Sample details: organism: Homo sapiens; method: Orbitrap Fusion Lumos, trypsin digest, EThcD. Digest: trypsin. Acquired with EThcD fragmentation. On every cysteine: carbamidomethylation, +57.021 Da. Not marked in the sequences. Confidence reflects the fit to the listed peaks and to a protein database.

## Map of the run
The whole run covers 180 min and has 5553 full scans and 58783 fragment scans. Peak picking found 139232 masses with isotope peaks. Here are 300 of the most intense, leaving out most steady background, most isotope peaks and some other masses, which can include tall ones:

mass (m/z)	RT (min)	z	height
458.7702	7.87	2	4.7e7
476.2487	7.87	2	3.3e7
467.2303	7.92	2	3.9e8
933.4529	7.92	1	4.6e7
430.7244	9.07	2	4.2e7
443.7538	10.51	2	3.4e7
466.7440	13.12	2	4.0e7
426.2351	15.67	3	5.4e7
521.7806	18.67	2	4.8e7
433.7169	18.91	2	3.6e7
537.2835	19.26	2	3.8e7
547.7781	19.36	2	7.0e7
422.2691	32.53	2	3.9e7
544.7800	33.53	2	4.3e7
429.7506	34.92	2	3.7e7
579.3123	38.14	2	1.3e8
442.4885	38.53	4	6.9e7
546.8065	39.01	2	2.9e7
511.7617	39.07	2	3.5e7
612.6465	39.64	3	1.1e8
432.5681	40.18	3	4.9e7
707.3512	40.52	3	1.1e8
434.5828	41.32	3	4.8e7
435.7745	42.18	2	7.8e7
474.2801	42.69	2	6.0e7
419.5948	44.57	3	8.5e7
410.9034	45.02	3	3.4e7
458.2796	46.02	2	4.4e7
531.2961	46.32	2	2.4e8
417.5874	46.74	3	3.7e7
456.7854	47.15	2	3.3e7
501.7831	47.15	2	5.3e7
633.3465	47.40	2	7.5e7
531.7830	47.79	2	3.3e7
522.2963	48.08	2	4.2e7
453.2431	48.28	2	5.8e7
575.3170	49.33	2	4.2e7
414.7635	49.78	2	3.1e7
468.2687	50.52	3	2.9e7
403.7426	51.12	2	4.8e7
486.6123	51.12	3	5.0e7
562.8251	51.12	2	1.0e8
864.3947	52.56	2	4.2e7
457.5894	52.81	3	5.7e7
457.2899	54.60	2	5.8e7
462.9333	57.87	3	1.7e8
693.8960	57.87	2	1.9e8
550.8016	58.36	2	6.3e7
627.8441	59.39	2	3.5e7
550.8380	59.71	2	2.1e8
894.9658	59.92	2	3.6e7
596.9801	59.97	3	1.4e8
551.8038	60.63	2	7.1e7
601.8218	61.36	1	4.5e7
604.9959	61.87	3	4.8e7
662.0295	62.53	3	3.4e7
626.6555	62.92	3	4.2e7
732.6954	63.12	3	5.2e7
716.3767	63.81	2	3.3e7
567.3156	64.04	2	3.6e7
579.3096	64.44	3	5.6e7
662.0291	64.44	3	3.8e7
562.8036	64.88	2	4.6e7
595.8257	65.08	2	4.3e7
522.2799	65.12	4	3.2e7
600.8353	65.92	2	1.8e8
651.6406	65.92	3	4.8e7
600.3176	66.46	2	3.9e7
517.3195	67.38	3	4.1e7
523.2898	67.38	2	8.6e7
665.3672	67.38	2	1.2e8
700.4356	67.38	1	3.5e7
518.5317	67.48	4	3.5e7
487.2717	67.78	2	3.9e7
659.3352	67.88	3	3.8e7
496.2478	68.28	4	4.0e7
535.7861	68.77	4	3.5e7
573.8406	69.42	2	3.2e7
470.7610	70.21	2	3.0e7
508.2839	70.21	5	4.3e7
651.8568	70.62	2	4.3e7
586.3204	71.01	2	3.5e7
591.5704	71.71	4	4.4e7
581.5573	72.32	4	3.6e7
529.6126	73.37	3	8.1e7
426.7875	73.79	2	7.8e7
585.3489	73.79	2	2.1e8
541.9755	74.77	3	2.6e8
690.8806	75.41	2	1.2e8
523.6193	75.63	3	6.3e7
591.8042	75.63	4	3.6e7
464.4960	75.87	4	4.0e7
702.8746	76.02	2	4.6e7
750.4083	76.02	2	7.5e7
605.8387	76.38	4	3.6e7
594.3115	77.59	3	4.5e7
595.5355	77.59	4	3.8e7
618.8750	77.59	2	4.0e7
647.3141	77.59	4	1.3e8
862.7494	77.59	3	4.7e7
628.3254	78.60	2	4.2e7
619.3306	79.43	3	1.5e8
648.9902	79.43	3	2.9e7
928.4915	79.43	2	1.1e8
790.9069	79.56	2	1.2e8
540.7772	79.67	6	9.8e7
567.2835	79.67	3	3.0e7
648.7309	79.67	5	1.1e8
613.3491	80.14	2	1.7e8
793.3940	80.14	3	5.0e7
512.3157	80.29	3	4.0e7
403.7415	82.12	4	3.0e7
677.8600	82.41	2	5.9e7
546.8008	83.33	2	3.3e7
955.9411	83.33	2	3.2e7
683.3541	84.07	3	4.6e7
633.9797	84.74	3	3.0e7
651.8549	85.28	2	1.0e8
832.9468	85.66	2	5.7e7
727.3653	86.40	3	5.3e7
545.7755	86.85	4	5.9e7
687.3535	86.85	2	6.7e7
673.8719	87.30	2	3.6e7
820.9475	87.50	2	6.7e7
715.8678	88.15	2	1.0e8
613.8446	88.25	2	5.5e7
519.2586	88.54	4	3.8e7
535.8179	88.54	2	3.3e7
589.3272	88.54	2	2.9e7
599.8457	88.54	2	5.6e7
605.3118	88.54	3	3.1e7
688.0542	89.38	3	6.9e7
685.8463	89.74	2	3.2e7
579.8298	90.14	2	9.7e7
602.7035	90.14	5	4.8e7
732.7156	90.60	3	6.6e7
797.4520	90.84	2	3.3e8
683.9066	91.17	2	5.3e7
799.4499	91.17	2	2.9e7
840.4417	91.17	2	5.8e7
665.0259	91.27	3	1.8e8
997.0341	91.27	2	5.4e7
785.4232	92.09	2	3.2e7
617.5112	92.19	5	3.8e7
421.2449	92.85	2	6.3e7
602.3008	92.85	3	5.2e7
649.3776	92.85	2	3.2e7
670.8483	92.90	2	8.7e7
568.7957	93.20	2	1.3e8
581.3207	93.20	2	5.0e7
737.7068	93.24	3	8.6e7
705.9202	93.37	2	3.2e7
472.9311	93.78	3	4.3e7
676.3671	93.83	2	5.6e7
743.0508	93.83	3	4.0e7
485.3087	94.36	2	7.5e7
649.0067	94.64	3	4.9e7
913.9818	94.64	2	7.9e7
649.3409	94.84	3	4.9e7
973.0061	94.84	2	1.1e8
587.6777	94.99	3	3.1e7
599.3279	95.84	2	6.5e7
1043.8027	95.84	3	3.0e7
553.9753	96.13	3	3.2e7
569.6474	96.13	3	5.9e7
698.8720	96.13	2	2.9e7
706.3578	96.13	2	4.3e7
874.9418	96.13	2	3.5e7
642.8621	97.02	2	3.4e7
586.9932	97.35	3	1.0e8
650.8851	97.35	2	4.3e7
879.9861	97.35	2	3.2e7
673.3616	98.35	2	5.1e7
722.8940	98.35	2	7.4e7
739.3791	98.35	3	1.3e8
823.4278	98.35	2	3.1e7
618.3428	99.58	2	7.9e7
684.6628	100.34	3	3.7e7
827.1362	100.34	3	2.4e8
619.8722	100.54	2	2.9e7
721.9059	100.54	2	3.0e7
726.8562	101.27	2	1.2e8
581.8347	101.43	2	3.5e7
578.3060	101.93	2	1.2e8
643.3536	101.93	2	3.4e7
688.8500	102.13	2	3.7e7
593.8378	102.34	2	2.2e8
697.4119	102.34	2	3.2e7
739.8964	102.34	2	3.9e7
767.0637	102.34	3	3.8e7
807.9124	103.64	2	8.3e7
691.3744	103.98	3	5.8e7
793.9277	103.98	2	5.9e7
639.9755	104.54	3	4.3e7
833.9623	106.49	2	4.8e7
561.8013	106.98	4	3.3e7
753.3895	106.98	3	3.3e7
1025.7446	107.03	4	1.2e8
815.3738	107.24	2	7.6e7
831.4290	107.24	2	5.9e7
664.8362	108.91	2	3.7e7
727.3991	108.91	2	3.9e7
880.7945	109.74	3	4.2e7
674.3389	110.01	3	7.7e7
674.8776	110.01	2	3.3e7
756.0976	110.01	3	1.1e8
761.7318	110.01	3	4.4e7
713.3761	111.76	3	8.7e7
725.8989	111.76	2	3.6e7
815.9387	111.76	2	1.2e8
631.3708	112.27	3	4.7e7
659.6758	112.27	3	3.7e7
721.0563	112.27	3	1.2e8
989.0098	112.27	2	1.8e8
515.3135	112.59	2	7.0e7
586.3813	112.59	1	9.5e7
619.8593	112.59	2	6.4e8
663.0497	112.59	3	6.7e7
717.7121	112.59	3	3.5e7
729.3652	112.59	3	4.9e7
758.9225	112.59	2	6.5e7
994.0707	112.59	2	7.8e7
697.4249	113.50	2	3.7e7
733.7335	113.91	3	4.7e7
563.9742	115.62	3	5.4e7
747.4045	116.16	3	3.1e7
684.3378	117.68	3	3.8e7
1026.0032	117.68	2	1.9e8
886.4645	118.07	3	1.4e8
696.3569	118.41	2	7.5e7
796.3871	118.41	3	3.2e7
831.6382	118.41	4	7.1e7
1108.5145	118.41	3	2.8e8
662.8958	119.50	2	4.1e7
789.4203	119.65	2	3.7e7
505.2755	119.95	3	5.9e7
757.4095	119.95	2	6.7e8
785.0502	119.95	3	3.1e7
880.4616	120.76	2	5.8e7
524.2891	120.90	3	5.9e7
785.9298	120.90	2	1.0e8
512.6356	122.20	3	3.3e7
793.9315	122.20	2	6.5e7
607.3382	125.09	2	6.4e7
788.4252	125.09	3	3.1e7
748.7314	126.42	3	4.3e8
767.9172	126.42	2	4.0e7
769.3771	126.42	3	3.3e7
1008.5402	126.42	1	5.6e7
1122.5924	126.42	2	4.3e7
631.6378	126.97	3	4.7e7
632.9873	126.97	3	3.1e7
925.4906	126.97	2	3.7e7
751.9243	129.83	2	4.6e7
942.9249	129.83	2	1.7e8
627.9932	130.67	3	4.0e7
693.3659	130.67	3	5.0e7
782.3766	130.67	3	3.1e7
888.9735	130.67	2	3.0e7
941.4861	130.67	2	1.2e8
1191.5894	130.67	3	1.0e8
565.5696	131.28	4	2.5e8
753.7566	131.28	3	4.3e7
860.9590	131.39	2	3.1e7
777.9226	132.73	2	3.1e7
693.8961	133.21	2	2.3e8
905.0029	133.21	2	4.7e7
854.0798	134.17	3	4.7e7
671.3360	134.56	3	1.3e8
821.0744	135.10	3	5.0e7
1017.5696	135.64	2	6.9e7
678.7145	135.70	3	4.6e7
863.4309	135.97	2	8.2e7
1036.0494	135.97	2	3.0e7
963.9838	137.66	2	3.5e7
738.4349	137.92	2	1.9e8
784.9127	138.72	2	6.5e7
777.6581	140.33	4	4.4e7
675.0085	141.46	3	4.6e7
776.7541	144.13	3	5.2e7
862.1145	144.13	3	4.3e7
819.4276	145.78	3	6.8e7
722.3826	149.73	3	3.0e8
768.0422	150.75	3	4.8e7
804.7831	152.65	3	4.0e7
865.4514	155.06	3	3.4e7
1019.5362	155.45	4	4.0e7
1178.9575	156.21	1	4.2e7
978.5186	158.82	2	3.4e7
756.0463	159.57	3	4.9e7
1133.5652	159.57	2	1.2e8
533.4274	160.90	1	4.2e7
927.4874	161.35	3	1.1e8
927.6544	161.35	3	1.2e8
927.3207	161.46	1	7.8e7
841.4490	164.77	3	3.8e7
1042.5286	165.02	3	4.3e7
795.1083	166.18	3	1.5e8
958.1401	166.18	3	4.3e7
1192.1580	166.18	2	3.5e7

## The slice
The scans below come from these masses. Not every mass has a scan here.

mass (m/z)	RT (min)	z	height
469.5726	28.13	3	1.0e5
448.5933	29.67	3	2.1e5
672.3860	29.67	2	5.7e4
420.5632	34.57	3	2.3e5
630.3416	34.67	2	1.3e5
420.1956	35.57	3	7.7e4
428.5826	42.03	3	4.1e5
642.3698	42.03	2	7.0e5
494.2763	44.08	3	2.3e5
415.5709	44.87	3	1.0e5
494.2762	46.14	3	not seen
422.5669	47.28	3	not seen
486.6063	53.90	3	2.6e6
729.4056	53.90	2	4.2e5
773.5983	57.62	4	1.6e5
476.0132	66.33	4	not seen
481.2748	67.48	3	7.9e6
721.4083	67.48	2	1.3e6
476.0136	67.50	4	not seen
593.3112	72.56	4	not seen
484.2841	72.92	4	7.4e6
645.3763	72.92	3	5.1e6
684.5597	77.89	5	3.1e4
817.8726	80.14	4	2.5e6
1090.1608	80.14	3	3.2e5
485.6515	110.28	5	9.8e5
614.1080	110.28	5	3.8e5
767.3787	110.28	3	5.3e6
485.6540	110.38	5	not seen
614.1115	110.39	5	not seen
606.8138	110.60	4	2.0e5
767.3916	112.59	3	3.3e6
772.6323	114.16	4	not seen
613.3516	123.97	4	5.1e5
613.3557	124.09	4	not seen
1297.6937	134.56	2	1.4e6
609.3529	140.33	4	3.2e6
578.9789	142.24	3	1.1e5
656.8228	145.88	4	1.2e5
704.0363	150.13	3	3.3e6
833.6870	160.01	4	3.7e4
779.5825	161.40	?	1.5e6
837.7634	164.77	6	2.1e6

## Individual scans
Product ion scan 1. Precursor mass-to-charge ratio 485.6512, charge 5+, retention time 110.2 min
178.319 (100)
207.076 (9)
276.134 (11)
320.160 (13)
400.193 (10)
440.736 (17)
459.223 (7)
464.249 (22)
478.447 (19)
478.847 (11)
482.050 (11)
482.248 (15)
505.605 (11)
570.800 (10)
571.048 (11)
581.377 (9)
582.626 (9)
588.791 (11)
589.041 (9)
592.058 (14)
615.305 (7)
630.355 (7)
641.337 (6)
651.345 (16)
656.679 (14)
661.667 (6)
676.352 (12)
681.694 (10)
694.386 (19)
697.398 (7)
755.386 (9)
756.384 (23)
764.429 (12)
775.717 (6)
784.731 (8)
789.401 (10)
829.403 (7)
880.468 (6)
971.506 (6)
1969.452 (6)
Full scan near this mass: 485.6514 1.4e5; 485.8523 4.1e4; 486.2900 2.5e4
Fragment assignments: y12+++ (505.605), z3 +HYR (459.223), z6 +ELQ (829.403), z10++ (615.305), z19+++ (755.386), c4 (400.193), c7 +LAL (697.398), c20+++ (756.384), precursor-H2O^5 (482.050), precursor-NH3^5 (482.248)
Match: GSTHLALDDIRESIAELQHYR
Chance of being right: 0.90
Next best: none in contention

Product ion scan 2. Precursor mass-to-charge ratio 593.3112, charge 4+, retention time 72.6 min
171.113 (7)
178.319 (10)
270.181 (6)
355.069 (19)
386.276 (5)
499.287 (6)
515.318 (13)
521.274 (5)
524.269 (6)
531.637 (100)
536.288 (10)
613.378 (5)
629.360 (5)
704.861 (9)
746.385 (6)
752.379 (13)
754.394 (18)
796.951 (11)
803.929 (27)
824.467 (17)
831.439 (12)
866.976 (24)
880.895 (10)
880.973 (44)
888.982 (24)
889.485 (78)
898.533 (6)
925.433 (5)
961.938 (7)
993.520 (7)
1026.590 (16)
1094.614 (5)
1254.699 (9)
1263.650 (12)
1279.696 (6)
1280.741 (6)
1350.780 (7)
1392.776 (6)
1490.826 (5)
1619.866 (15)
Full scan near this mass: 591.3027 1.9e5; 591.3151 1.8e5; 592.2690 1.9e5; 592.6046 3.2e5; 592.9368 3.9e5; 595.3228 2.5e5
Fragment assignments: c14++ (754.394), y10-H2O++ (524.269), z9+H (993.520)
Match: AIESDGFKSLKEGQTVSFVAEK
Chance of being right: 0.60
Next best: none in contention

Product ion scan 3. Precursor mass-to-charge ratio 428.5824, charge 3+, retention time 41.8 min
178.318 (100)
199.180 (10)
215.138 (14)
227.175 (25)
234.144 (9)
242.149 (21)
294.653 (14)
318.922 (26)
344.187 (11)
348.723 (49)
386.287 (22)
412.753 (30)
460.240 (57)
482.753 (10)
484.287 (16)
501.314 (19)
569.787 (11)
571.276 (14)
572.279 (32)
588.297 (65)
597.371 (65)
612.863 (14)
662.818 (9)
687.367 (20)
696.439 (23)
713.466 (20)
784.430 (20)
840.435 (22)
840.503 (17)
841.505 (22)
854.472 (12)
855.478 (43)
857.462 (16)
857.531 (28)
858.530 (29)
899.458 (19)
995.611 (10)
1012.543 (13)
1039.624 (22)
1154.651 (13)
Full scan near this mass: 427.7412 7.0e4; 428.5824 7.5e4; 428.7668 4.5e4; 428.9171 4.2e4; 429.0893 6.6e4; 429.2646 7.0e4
Fragment assignments: y4 (460.240), y5 +Q (588.297), y5++ (294.653), y6 +V (687.367), y6++ (344.187), z5 (572.279), z7 +IV (784.430), z8 +D (899.458), z9 +L (1012.543), b4 (484.287), b5 +I (597.371), b6 +V (696.439), b6++ (348.723), b7++ +Q (412.753), c3 +RVL (386.287), c4 +D (501.314), c6 +IV (713.466), c9 +QPT (1039.624), c10 +D (1154.651), y5-NH3 (571.276)
Match: RVLDIVQPTDK
Chance of being right: 0.99
Next best: none in contention

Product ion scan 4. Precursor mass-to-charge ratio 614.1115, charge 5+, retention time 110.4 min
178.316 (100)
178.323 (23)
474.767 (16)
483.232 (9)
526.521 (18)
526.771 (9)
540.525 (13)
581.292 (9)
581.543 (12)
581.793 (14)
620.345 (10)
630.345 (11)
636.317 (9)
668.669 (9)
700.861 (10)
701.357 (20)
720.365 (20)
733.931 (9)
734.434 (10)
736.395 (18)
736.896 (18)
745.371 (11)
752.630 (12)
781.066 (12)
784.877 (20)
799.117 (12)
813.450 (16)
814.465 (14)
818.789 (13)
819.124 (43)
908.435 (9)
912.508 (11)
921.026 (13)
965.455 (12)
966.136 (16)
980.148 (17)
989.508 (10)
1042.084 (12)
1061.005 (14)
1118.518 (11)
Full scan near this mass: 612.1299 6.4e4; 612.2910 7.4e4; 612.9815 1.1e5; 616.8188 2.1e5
Fragment assignments: y6 (630.345), y7 +D (745.371), y8 +Y (908.435), y9 +G (965.455), y9++ (483.232), y14++ (784.877), b17+++ (701.357), b18+++ +G (720.365), c8++ (474.767), c10++ +YK (620.345), c15+++ (636.317)
Match: RKPASIYDYKFEDFEIVGYDADPSIK
Chance of being right: 0.90
Next best: none in contention

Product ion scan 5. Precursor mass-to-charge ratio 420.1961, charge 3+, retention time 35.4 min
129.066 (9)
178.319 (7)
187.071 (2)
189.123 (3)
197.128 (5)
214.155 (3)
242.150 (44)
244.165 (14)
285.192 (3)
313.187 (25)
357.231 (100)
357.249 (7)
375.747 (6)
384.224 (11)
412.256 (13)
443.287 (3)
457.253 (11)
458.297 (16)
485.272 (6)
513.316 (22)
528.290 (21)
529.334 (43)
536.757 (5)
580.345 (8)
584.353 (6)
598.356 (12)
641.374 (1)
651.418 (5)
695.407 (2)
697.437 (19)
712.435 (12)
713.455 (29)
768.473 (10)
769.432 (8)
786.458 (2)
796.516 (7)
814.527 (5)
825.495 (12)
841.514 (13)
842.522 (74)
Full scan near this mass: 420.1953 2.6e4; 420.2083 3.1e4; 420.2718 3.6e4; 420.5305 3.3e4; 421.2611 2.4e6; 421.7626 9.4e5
Fragment assignments: no assignments
Match: not identified

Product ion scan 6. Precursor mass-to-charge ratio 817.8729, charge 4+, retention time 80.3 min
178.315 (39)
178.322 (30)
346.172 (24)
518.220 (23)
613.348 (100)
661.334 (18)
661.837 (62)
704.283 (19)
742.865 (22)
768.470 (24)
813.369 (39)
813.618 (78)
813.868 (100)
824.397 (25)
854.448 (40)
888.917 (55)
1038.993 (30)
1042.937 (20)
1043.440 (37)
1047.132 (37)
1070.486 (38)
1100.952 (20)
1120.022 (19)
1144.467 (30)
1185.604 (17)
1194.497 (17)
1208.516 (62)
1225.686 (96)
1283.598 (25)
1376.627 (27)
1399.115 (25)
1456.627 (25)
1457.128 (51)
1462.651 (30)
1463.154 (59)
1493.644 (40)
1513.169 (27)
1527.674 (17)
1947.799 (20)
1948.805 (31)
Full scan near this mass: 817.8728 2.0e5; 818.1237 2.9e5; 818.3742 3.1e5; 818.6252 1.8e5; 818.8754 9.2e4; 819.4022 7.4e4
Fragment assignments: z8 (854.448), z12++ (661.334), z13++ +Y (742.865), z14++ +Y (824.397), z15++ +E (888.917), z19++ (1120.022), z22++ +QAQ (1283.598), z24++ +DA (1376.627), z26++ +DG (1462.651), c3 +QAE (346.172), c5 +DG (518.220), c7 +DA (704.283), c11 (1194.497), c14 +ELG (1493.644), c17 +EYY (1948.805), c18++ +H (1043.440), c19++ +D (1100.952), c20++ +S (1144.467), c21++ +K (1208.516), c25++ (1399.115), c26++ +D (1456.627), c27++ +L (1513.169), c28+++ +N (1047.132), z11+H (1185.604), c17-H (1947.799), precursor-NH3++++ (813.618), precursor-NH3++++ iso1 (813.868), c26++ iso1 (1457.128), z26++ iso1 (1463.154)
Match: QAEDGDAQAQYELGEYYHDSKNPAVDLNK
Chance of being right: 0.99
Next best: none in contention

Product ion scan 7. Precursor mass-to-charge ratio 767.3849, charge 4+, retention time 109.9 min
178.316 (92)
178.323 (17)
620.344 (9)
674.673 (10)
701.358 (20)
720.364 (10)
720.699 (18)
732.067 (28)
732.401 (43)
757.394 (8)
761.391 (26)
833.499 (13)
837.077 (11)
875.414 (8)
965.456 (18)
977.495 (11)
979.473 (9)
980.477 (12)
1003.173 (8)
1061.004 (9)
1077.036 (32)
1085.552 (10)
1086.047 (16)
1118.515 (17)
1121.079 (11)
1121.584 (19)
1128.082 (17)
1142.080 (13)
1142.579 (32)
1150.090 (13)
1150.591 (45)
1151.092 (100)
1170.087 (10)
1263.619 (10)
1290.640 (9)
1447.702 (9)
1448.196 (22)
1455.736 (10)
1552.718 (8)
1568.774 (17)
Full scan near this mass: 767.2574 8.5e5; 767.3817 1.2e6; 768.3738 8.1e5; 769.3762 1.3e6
The same neutral mass as scan 4, at another charge. Shared peaks include that scan's b17+++, b18+++, c10++ and y9.
Fragment assignments: y9 (965.456), z12 (1290.640), z14 +DF (1552.718), z25++ (1447.702), b17+++ (701.358), b18+++ +G (720.364), c7 (833.499), c10++ +DYK (620.344), c19++ (1170.087), b18+++ iso1 (720.699), z25++ iso1 (1448.196)
Match: RKPASIYDYKFEDFEIVGYDADPSIK
Chance of being right: 0.90
Next best: none in contention

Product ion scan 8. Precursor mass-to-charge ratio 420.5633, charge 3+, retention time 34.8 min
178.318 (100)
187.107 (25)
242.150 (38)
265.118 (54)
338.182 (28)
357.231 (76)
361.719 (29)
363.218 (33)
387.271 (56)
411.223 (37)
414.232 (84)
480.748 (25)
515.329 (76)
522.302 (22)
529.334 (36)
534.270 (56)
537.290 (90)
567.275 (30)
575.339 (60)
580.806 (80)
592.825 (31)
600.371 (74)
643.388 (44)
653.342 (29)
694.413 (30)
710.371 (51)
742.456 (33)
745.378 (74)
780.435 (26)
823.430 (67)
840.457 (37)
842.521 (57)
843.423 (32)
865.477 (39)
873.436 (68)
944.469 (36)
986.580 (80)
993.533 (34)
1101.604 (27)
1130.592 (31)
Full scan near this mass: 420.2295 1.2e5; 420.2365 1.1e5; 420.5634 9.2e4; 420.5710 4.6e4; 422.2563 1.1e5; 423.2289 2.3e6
Fragment assignments: y8++ (480.748), y9++ +L (537.290), y10++ +S (580.806), z5 (567.275), z7 +LY (843.423), z8 +T (944.469), b2 +VS (187.107), c6 (694.413), c8 +NG (865.477), c9 +Q (993.533), c10 +H (1130.592)
Match: VSLTLYNGQHK
Chance of being right: 0.99
Next best: none in contention

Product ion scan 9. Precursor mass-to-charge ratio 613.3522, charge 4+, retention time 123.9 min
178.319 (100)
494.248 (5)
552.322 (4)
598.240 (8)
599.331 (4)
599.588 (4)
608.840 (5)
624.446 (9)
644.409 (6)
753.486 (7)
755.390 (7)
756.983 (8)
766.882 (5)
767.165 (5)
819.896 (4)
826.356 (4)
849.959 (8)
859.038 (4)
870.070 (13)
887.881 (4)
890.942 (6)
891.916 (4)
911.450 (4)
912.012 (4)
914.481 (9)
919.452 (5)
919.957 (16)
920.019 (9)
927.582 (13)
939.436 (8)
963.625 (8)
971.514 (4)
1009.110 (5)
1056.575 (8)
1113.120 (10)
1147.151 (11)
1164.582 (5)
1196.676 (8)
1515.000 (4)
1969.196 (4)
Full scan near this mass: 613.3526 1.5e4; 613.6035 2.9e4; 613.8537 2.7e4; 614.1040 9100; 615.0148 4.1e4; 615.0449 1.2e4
Fragment assignments: z4 (598.240), z6 +LD (826.356), z7 +L (939.436), z9 +KP (1164.582), z14++ (849.959), z15++ +E (914.481), c6 (624.446), c7 +E (753.486), c9 +LP (963.625), c12++ +RPA (644.409), c14++ +KP (756.983), c16++ +LL (870.070), c17++ +D (927.582), c18++ +Y (1009.110), c20++ +M(+15.99)E (1147.151)
Match: LPILGIELPRPAKPLLDYM(+15.99)ER
Chance of being right: 0.99
Next best: none in contention

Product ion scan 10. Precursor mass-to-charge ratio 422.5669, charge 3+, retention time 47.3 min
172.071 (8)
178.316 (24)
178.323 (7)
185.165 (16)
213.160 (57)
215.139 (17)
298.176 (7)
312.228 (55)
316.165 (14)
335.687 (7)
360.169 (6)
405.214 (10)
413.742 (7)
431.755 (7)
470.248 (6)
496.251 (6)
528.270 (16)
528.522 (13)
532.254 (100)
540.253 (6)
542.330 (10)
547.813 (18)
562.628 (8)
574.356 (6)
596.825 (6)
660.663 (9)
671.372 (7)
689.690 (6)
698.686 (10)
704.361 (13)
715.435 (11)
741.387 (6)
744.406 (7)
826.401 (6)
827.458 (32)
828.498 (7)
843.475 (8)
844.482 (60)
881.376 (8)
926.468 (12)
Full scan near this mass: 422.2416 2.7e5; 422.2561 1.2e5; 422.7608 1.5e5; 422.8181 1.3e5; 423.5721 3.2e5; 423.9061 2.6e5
Fragment assignments: y5 (542.330), y6 +E (671.372), y10++ (547.813), z11++ (596.825), b2 +GN (172.071), b5 +PVQ (496.251), c7 (741.387), c9 +GQ (926.468)
Match: GNPVQVEGQLPK
Chance of being right: 0.90
Next best: none in contention

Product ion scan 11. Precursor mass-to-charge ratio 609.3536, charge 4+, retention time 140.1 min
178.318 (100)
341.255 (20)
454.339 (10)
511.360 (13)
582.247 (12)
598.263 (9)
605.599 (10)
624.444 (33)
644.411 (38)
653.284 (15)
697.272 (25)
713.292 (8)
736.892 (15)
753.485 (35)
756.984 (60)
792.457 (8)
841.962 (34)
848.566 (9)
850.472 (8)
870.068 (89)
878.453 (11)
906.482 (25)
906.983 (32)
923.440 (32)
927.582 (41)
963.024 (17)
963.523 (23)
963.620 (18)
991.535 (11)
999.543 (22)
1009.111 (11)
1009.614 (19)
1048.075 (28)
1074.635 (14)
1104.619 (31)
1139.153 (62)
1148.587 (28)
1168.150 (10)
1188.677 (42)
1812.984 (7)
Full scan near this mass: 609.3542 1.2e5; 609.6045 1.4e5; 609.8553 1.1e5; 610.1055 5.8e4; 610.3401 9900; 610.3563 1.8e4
Compared with scan 9, the neutral mass is about 15.99 Da lighter. The peaks in common include scan 9's c6, c7, c9, c12++, c14++, c16++, c17++ and c18++. Moved by the same mass, divided by the ion's charge: that scan's c20++ to 1139.153, z4 to 582.247, z7 to 923.440, z9 to 1148.587, z14++ to 841.962.
Fragment assignments: y4 (598.263), y5 +D (713.292), y17++ (999.543), z4 (582.247), z5 +D (697.272), z7 +LL (923.440), z9 +KP (1148.587), z12++ +RPA (736.892), z14++ +LP (841.962), z15++ +E (906.482), z16++ +I (963.024), z17++ +G (991.535), z18++ +L (1048.075), z19++ +I (1104.619), c3 +LPI (341.255), c4 +L (454.339), c5 +G (511.360), c6 +I (624.444), c7 +E (753.485), c9 +LP (963.620), c12++ +RPA (644.411), c14++ +KP (756.984), c16++ +LL (870.068), c17++ +D (927.582), c18++ +Y (1009.111), c19++ +M (1074.635), c20++ +E (1139.153), z15++ iso1 (906.983), z16++ iso1 (963.523), c18++ iso1 (1009.614)
Match: LPILGIELPRPAKPLLDYMER
Chance of being right: 0.99
Next best: none in contention

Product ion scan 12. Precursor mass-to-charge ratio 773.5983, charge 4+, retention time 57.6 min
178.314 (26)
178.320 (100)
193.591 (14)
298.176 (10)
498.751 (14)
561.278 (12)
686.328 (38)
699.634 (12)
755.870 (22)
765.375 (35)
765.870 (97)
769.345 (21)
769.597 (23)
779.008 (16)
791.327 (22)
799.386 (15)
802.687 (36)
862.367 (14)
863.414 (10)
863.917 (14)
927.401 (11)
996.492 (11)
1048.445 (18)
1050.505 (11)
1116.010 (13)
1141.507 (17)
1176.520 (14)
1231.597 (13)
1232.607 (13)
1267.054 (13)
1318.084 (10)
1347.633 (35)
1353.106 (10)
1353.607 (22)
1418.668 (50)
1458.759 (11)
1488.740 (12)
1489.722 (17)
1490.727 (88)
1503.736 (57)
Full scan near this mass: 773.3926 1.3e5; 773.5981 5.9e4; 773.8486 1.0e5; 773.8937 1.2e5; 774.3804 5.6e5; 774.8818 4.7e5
Fragment assignments: y6 (686.328), y10 (996.492), y10++ (498.751), y16++ (755.870), y17++ +S (799.386), y18++ +Q (863.414), z23++ (1116.010), b21++ (1048.445), c5 (561.278), c7 +DD (791.327), c8 +A (862.367), c18++ (927.401), c24++ (1176.520), c28++ (1353.106), precursor-NH3++++ (769.345), precursor-NH3++++ iso1 (769.597), y18++ iso1 (863.917), c28++ iso1 (1353.607)
Match: GVSYHDDAAYASEQSPTGTASPAAAPNACPK
Chance of being right: 0.90
Next best: none in contention

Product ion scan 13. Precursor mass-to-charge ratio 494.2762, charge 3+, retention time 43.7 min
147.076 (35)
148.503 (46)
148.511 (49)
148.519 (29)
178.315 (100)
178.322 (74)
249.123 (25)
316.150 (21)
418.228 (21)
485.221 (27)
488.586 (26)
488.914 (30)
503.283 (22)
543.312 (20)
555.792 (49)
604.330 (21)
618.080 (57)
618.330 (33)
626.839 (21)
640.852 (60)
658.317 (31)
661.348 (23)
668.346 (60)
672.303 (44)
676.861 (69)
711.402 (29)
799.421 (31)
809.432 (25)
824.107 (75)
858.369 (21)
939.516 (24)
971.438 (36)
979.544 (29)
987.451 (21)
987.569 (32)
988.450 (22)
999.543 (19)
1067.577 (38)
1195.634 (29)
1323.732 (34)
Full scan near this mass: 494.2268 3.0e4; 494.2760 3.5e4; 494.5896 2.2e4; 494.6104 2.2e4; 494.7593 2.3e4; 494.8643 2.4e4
Fragment assignments: y11++ (640.852), z4 (543.312), z8 (979.544), z10++ +ID (604.330), c5 (503.283), c9 (939.516), c10 +Q (1067.577), c11 +Q (1195.634), c12 +K (1323.732)
Match: LSGIDLPPEQQKR
Chance of being right: 0.99
Next best: none in contention

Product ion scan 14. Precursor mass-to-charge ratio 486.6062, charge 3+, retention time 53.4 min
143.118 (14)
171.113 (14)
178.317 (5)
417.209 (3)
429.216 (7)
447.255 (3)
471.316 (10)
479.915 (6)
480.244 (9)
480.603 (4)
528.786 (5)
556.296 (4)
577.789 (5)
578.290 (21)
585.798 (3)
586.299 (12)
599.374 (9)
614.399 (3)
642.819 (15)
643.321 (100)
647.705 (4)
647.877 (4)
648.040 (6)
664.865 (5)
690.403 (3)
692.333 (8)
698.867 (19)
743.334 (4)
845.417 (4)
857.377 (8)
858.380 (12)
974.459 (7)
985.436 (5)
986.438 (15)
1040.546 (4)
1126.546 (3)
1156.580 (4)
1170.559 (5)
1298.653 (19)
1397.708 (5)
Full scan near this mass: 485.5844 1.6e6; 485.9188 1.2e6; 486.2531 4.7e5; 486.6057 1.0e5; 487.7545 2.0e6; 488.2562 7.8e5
Fragment assignments: z5 (614.399), z12++ (647.877), c8 (845.417), c9 +E (974.459), c12++ +ILK (664.865), precursor-H2O+++ (480.603)
Match: M(+15.99)SPPQISAEILKK
Chance of being right: 0.90
Next best: none in contention

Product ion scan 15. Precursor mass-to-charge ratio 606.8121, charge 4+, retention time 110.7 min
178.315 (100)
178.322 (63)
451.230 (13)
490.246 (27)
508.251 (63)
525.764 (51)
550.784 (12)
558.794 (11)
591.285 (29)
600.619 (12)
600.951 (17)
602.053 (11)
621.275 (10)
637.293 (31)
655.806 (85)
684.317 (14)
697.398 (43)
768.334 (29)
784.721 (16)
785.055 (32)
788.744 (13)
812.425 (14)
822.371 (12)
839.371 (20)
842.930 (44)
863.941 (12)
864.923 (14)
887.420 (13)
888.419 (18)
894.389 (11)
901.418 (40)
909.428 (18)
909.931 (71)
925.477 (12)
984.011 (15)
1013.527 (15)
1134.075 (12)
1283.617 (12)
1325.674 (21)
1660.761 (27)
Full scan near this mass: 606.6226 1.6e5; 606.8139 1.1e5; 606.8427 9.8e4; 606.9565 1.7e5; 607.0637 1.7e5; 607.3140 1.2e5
Fragment assignments: y9++ (558.794), z8 (1013.527), z9++ +S (550.784), z14++ (864.923), c7 (697.398), c8 +D (812.425), c12 (1325.674), c18++ (984.011), c20++ +HY (1134.075)
Match: GSTHLALDDIRESIAELQHYR
Chance of being right: 0.90
Next best: none in contention

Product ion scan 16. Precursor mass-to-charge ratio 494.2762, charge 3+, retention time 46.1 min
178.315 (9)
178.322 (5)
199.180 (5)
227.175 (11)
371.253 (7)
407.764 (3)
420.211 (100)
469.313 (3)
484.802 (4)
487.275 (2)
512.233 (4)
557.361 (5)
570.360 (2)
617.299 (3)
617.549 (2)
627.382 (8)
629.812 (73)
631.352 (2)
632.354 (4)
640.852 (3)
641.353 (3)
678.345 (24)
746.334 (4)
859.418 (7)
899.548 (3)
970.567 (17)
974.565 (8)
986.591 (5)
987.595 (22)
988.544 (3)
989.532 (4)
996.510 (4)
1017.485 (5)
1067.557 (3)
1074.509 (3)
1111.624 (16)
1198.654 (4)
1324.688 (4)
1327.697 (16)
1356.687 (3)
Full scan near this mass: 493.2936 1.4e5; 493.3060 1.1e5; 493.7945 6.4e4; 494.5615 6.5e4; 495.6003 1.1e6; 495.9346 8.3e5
Fragment assignments: y11++ (640.852), c10 (1067.557), y11++ iso1 (641.353)
Match: LSGIDLPPEQQKR
Chance of being right: 0.60
Next best: none in contention

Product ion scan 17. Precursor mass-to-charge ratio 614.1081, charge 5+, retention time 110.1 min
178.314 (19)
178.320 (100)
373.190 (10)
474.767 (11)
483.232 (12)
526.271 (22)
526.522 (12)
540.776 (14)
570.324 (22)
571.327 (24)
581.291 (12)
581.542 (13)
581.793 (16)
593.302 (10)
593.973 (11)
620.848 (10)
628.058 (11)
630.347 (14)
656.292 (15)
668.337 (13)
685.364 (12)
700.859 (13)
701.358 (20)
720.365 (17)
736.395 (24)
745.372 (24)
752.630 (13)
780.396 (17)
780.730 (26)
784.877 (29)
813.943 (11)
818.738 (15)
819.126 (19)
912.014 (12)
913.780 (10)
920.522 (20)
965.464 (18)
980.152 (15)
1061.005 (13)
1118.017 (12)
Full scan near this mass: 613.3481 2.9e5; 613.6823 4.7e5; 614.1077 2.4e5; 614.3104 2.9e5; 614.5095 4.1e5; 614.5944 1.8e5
Same neutral mass as scan 7, at another charge and at about the same time. Recurring here: scan 7's b17+++, b18+++ and y9.
Fragment assignments: y6 (630.347), y7 +D (745.372), y7++ (373.190), y9 +GY (965.464), y9++ (483.232), y14++ (784.877), z19++ (1118.017), b11++ (685.364), b16+++ (668.337), b17+++ +V (701.358), b18+++ +G (720.365), c8++ (474.767), c14+++ (593.302), c19+++ (780.396), c20+++ +D (818.738), c19+++ iso1 (780.730)
Match: RKPASIYDYKFEDFEIVGYDADPSIK
Chance of being right: 0.90
Next best: none in contention

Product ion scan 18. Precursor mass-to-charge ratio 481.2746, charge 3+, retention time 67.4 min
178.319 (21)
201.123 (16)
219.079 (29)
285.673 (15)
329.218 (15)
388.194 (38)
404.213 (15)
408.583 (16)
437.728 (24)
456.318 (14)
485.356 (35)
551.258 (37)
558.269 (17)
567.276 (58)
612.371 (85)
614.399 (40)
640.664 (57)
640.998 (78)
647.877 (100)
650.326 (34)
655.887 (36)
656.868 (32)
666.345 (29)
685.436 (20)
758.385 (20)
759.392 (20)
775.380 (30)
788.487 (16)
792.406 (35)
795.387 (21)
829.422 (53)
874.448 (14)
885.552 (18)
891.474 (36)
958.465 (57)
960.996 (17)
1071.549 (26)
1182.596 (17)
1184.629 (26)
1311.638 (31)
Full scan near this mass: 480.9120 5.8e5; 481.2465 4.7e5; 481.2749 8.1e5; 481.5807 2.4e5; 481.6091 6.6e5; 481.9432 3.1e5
Relative to scan 14, the neutral mass is about 15.99 Da lighter. Shared peaks include that scan's z5 and z12++. Shifted by that mass, divided by the ion's charge: that scan's c8 to 829.422, c9 to 958.465, c12++ to 656.868.
Fragment assignments: y7 (788.487), y11++ (612.371), y11+++ (408.583), y12++ +S (655.887), z4 (485.356), z5 +E (614.399), z6 +A (685.436), z8 +IS (885.552), z12++ (647.877), b2 +MS (219.079), c5 (558.269), c7 +IS (758.385), c8 +A (829.422), c9 +E (958.465), c10 +I (1071.549), c11 +L (1184.629), c12++ +K (656.868), internal IS (201.123)
Match: MSPPQISAEILKK
Chance of being right: 0.99
Next best: none in contention
Probably mixed in: KISWMEVYAGEK, 3+, precursor 480.91. Ions: b3 (329.218), y4 (404.213), y5 (567.276), y6 (666.345), b6 (775.380), y7 (795.387), b7 (874.448)

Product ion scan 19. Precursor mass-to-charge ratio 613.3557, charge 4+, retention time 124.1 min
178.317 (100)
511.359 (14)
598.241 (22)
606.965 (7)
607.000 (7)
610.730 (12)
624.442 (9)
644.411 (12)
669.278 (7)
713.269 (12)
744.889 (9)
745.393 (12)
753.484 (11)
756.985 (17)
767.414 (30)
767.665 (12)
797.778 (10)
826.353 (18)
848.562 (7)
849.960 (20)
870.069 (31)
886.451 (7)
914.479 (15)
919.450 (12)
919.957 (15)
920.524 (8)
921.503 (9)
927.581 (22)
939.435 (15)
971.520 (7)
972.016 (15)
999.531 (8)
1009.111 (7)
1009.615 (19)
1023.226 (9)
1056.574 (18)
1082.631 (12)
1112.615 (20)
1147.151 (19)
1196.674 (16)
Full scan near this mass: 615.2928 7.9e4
The same precursor as scan 9 and at about the same time. The peaks in common include scan 9's c17++, c18++, c20++, z4, z6, z7, z14++ and z15++.
Fragment assignments: z4 (598.241), z5 +D (713.269), z6 +L (826.353), z7 +L (939.435), z12++ (744.889), z14++ +LP (849.960), z15++ +E (914.479), z17++ +GI (999.531), z19++ +IL (1112.615), c5 (511.359), c6 +I (624.442), c7 +E (753.484), c12++ (644.411), c14++ +KP (756.985), c16++ +LL (870.069), c17++ +D (927.581), c18++ +Y (1009.111), c19++ +M(+15.99) (1082.631), c20++ +E (1147.151), z12++ iso1 (745.393)
Match: LPILGIELPRPAKPLLDYM(+15.99)ER
Chance of being right: 0.90
Next best: none in contention

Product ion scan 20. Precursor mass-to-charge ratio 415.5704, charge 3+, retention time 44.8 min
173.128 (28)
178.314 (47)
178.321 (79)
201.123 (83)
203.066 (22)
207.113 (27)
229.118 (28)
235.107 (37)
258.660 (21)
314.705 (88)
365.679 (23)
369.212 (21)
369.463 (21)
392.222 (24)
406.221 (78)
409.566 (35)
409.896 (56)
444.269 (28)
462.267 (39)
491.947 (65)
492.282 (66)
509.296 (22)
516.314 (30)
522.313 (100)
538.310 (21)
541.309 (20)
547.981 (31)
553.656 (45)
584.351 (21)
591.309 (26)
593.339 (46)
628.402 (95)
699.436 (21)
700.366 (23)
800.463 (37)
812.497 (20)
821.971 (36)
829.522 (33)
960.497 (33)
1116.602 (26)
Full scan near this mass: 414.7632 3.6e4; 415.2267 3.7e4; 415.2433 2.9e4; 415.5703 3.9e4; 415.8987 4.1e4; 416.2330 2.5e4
Fragment assignments: y4 (462.267), y5 +E (591.309), b5 (541.309), b7++ +LE (392.222), b9++ +SI (492.282), c7 (800.463), z9+H (960.497), z10+H (1116.602), precursor-H2O+++ (409.566), precursor-NH3+++ (409.896)
Match: LRDGVLESISR
Chance of being right: 0.90
Next best: none in contention

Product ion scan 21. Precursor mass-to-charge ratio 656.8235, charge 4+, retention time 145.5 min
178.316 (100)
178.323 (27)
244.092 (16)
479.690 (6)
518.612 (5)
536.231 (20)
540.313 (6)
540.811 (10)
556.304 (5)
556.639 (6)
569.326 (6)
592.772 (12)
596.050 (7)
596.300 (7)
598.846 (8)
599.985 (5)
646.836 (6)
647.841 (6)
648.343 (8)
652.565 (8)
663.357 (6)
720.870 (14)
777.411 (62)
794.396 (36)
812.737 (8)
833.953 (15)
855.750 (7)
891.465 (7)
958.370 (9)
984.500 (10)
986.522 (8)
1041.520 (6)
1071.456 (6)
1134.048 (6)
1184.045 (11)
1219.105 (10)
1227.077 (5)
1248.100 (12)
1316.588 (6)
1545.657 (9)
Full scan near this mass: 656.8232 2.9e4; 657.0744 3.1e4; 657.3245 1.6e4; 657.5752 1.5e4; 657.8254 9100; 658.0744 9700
Fragment assignments: y12++ (663.357), y13++ +D (720.870), y14++ +L (777.411), y14+++ (518.612), y15++ +I (833.953), y15+++ (556.304), y16+++ +M (599.985), y21+++ (794.396), y21++++ (596.050), z9++ (540.811), z10++ +G (569.326), z16++ (891.465), z19++ +DAN (1041.520), z22+++ +APW (812.737), b3 +DGA (244.092), b9 (958.370), b10 +I (1071.456), c12 (1316.588), c15 +DGG (1545.657), c22++ (1184.045), c23++ +K (1248.100), y9-NH3++ (540.313), y20-NH3++ (1134.048), precursor-NH3++++ (652.565), y15+++ iso1 (556.639), y21++++ iso1 (596.300)
Match: DGAPWDANMILDDGGDLTELLHKK
Chance of being right: 0.99
Next best: none in contention

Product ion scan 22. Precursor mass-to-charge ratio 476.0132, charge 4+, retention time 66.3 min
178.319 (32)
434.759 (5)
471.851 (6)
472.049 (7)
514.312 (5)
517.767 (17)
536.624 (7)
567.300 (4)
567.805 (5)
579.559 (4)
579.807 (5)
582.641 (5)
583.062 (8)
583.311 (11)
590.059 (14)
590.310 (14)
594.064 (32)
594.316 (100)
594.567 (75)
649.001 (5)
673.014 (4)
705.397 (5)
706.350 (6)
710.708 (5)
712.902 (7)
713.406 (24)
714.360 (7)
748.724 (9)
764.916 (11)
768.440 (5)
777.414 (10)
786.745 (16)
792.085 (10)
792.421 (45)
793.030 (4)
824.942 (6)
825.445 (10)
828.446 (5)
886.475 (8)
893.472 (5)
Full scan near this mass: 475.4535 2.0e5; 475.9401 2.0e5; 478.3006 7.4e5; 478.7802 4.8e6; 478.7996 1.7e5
Fragment assignments: y9++ (517.767), y10++ +V (567.300), z15++ (824.942), z16++ +H (893.472), b7 (768.440), c14++ (764.916), c16++ +DK (886.475), y10++ iso1 (567.805), z15++ iso1 (825.445)
Match: VHLLAAYVYSLSHGDKK
Chance of being right: 0.90
Next best: none in contention

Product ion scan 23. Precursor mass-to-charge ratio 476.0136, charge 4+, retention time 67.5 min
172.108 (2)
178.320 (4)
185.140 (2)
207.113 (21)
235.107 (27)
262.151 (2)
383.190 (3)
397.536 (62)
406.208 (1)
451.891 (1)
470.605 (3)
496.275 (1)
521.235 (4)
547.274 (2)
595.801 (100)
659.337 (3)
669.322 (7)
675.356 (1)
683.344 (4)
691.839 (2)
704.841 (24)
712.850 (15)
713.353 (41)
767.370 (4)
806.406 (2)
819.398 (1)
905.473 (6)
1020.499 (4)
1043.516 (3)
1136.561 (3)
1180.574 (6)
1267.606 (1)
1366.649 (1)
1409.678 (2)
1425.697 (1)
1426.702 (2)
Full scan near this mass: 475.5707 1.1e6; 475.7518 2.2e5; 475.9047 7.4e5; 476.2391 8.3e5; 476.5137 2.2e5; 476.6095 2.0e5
Fragment assignments: y7+++ (262.151), y12-H2O++ (675.356)
Match: VHLLAAYVYSLSHGDKK
Chance of being right: 0.60
Next best: none in contention

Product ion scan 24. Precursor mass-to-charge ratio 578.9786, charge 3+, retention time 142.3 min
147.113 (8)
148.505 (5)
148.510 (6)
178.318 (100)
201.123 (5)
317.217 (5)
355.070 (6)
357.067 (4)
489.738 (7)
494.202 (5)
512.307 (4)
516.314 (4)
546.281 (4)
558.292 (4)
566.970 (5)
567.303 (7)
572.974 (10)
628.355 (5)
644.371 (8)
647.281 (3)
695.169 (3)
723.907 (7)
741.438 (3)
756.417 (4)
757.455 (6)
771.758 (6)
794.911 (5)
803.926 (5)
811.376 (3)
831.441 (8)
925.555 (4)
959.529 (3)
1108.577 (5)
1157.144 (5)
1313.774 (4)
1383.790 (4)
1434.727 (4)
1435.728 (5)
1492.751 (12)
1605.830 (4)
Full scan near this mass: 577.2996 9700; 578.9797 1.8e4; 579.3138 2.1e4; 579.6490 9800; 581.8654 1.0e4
Fragment assignments: y1 +K (147.113), y3 +GL (317.217), y5 +AQ (516.314), y6 +Q (644.371), y7 +L (757.455), z6 (628.355), z7 +L (741.438), z9 +AL (925.555), z13 (1313.774), z16++ +STC (831.441), c5 (494.202), c8 +FVA (811.376), c11 +ALL (1108.577), c14 +QAQ (1435.728), c15 +G (1492.751), c16 +L (1605.830), c14-H (1434.727), precursor-H2O+++ (572.974)
Match: GSTCAFVAALLQAQGLK
Chance of being right: 0.99
Next best: none in contention

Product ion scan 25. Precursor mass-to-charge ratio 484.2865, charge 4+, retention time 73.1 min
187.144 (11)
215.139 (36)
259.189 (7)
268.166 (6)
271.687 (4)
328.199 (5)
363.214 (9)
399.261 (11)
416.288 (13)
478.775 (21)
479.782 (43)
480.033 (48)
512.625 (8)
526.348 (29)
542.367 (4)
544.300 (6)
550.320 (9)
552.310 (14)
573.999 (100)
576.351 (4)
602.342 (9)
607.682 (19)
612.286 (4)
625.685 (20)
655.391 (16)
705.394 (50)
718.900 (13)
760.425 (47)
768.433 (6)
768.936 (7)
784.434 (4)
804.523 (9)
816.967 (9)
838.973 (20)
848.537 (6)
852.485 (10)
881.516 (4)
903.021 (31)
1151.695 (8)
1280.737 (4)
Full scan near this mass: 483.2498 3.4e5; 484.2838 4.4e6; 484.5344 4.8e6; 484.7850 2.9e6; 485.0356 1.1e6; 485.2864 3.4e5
Fragment assignments: y5 (542.367), y5++ (271.687), y9++ (478.775), y10++ +F (552.310), y13++ +PVH (718.900), y14++ +V (768.433), y14+++ (512.625), y15+++ +I (550.320), y16+++ +A (573.999), y17+++ +T (607.682), z2 +KK (259.189), z5 +APV (526.348), z6 +E (655.391), z6++ (328.199), z7 +E (784.434), z10++ +FVG (544.300), z14++ (760.425), z15++ +I (816.967), z16++ +A (852.485), b2 +LT (215.139), b4 +AI (399.261), c4 (416.288), c8 (848.537), c11 +FVG (1151.695), c11++ (576.351), c12 +E (1280.737), c13++ +E (705.394), c16++ +APV (838.973), c17++ +K (903.021), b3-H2O (268.166), a2 (187.144), precursor-H2O++++ (479.782), precursor-NH3++++ (480.033), y14++ iso1 (768.936)
Match: LTAIVPVHFVGEEAPVKK
Chance of being right: 0.90
Next best: none in contention

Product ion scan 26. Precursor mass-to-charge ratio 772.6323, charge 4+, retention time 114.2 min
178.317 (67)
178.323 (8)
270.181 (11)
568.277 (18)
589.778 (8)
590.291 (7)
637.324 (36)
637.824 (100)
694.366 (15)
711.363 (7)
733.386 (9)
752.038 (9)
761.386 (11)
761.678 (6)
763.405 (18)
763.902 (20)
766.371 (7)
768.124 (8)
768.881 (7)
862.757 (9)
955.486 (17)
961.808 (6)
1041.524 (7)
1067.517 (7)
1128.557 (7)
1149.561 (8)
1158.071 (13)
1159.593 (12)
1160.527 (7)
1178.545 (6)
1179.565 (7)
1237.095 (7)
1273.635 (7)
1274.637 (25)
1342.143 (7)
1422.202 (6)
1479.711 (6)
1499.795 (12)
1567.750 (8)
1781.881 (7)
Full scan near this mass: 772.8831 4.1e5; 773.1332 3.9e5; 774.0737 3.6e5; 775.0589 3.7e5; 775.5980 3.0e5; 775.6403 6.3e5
Fragment assignments: y16++ (955.486), y16+++ (637.324), y19+++ +SEQ (752.038), y25+++ (961.808), z9++ (568.277), z13++ (761.386), z23++ (1342.143), b11 (1178.545), c10 (1067.517), c14 (1567.750), c16 +TI (1781.881), c25++ (1422.202), c26++ +D (1479.711), b11-H2O (1160.527), precursor-H2O++++ (768.124)
Match: GFLANPYASEQPQFTITAQNVEQYKDK
Chance of being right: 0.90
Next best: none in contention

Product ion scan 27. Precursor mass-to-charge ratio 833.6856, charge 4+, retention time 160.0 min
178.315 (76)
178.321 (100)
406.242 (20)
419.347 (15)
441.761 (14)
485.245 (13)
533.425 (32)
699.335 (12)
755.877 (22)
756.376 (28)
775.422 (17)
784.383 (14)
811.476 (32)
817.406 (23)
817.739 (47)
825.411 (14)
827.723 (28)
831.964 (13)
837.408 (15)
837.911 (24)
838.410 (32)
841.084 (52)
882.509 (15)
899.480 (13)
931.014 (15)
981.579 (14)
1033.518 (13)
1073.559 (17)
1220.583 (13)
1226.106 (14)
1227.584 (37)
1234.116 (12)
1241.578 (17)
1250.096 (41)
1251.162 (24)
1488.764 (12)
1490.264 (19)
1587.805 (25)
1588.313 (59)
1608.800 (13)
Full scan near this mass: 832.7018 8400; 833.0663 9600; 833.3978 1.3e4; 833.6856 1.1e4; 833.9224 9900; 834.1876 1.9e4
Fragment assignments: y7 (811.476), y7++ (406.242), y8 +A (882.509), y8++ (441.761), y9 +V (981.579), z28++ (1488.764), c5 (485.245), c17++ (837.911), c24++ (1234.116), c31++ (1587.805), b13-NH3 (1227.584), c17++ iso1 (838.410), c31++ iso1 (1588.313)
Match: GPANQEPGHATLAEVGQLFFTNAVAPINLAQR
Chance of being right: 0.60
Next best: none in contention

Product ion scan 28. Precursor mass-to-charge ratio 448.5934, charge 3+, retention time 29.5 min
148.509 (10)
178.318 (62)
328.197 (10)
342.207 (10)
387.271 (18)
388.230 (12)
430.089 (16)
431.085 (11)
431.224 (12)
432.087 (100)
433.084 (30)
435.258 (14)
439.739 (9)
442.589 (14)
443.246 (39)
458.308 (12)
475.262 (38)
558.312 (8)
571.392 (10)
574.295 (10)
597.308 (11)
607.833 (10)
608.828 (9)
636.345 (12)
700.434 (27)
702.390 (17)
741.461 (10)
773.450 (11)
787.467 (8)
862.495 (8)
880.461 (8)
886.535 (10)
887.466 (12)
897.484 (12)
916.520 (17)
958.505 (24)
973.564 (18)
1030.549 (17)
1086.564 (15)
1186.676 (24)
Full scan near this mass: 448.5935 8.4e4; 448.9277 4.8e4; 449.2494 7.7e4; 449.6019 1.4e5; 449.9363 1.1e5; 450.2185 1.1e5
Fragment assignments: y3 +NVR (388.230), y4 +S (475.262), z5 (558.312), z8 +LES (887.466), z9 +A (958.505), z10 +Q (1086.564), z11++ +K (607.833), b6++ (342.207), b8++ +SV (435.258), c3 +LKQ (387.271), c4 +A (458.308), c5 +L (571.392), c6 +E (700.434), c7 +S (787.467), c8 +V (886.535), c9 +S (973.564), c11 +NV (1186.676), y8-H2O++ (443.246), precursor-H2O+++ (442.589), internal KQA (328.197)
Match: LKQALESVSNVR
Chance of being right: 0.99
Next best: none in contention

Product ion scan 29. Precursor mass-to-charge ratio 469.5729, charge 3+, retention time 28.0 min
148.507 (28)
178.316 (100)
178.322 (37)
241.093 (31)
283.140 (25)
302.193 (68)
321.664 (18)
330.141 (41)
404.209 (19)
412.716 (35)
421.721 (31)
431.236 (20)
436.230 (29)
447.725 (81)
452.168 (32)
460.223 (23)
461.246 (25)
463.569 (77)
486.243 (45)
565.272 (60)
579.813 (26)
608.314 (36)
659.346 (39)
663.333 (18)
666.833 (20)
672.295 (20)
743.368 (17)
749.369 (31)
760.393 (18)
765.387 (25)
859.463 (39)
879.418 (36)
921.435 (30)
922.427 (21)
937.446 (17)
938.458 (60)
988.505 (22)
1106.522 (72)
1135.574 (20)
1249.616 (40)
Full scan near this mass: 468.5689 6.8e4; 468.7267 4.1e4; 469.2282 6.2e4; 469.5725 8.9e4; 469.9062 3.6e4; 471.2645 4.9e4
Fragment assignments: y3 +FNR (436.230), y4 +E (565.272), y4++ (283.140), y6 +TV (765.387), z6 (749.369), z9 +EVE (1106.522), b5++ (321.664), b6 +T (743.368), b7++ +V (421.721), b8++ +E (486.243), c2 +QR (302.193), c3 +E (431.236), c5 +VE (659.346), c6 +T (760.393), c7 +V (859.463), c8 +E (988.505), c9 +F (1135.574), c10 +N (1249.616), z7+H (879.418), b7-H2O++ (412.716), precursor-H2O+++ (463.569)
Match: QREVETVEFNR
Chance of being right: 0.99
Next best: none in contention

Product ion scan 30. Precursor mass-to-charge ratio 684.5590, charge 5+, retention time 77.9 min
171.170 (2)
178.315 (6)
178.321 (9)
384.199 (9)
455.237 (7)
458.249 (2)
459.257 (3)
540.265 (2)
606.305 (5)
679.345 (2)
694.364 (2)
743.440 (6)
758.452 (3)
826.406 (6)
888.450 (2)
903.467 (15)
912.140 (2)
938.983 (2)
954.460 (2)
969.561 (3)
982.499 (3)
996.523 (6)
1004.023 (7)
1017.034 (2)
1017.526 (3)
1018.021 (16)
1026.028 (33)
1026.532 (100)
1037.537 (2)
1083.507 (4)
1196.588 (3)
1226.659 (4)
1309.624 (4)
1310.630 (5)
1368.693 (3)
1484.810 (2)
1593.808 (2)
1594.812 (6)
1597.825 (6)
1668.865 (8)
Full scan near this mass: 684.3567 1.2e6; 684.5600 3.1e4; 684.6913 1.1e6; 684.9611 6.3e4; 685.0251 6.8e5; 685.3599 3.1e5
Fragment assignments: no assignments
Match: unknown

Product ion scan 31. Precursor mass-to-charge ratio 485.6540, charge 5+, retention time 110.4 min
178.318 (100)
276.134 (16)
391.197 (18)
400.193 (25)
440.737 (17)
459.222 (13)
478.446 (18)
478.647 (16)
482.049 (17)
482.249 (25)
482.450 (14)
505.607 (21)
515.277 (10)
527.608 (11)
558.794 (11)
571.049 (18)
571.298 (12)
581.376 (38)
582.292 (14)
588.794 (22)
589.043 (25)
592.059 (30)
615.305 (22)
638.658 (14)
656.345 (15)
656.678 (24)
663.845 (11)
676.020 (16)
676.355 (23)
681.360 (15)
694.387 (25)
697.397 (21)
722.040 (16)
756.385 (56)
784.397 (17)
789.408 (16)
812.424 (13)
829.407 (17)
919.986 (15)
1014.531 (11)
The same precursor as scan 1 and at about the same time. The peaks in common include scan 1's c4, c7, c20+++, y12+++, z3, z6 and z10++.
Fragment assignments: y8++ (515.277), y9++ +S (558.794), y12+++ +IRE (505.607), y14+++ +DD (582.292), y17+++ +LAL (681.360), z3 +HYR (459.222), z6 +ELQ (829.407), z10++ (615.305), z17+++ (676.020), z20+++ +STH (784.397), c4 (400.193), c7 +LAL (697.397), c8 +D (812.424), c17++ (919.986), c18+++ +Q (656.345), c20+++ +HY (756.385), z8+H (1014.531), precursor-H2O^5 (482.049), precursor-NH3^5 (482.249), precursor-NH3^5 iso1 (482.450), c18+++ iso1 (656.678), z17+++ iso1 (676.355)
Match: GSTHLALDDIRESIAELQHYR
Chance of being right: 0.99
Next best: none in contention

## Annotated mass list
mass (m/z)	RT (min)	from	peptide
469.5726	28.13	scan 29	QREVETVEFNR
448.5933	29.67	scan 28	LKQALESVSNVR
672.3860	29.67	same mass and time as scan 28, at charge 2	LKQALESVSNVR
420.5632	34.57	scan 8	VSLTLYNGQHK
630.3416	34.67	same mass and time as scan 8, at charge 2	VSLTLYNGQHK
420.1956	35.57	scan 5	unknown
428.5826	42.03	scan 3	RVLDIVQPTDK
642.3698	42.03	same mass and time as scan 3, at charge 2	RVLDIVQPTDK
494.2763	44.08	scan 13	LSGIDLPPEQQKR
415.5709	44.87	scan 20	LRDGVLESISR
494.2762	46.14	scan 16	LSGIDLPPEQQKR (uncertain)
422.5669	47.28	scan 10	GNPVQVEGQLPK
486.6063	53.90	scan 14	M(+15.99)SPPQISAEILKK
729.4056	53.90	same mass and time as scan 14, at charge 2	M(+15.99)SPPQISAEILKK
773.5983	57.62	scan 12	GVSYHDDAAYASEQSPTGTASPAAAPNACPK
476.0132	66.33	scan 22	VHLLAAYVYSLSHGDKK
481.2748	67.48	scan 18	MSPPQISAEILKK
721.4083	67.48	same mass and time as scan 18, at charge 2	MSPPQISAEILKK
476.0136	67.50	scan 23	VHLLAAYVYSLSHGDKK (uncertain)
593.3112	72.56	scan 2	AIESDGFKSLKEGQTVSFVAEK (uncertain)
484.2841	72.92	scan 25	LTAIVPVHFVGEEAPVKK
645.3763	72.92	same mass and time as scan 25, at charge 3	LTAIVPVHFVGEEAPVKK
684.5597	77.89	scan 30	unknown
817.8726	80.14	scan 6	QAEDGDAQAQYELGEYYHDSKNPAVDLNK
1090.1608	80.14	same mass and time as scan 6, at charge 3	QAEDGDAQAQYELGEYYHDSKNPAVDLNK
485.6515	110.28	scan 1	GSTHLALDDIRESIAELQHYR
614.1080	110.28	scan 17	RKPASIYDYKFEDFEIVGYDADPSIK
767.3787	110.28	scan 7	RKPASIYDYKFEDFEIVGYDADPSIK
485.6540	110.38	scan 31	GSTHLALDDIRESIAELQHYR
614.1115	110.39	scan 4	RKPASIYDYKFEDFEIVGYDADPSIK
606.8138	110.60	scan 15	GSTHLALDDIRESIAELQHYR
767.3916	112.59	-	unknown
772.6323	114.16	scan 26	GFLANPYASEQPQFTITAQNVEQYKDK
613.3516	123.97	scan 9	LPILGIELPRPAKPLLDYM(+15.99)ER
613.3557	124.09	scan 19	LPILGIELPRPAKPLLDYM(+15.99)ER
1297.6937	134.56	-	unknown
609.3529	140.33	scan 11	LPILGIELPRPAKPLLDYMER
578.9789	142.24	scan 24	GSTCAFVAALLQAQGLK
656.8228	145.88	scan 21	DGAPWDANMILDDGGDLTELLHKK
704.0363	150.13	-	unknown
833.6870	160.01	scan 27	GPANQEPGHATLAEVGQLFFTNAVAPINLAQR (uncertain)
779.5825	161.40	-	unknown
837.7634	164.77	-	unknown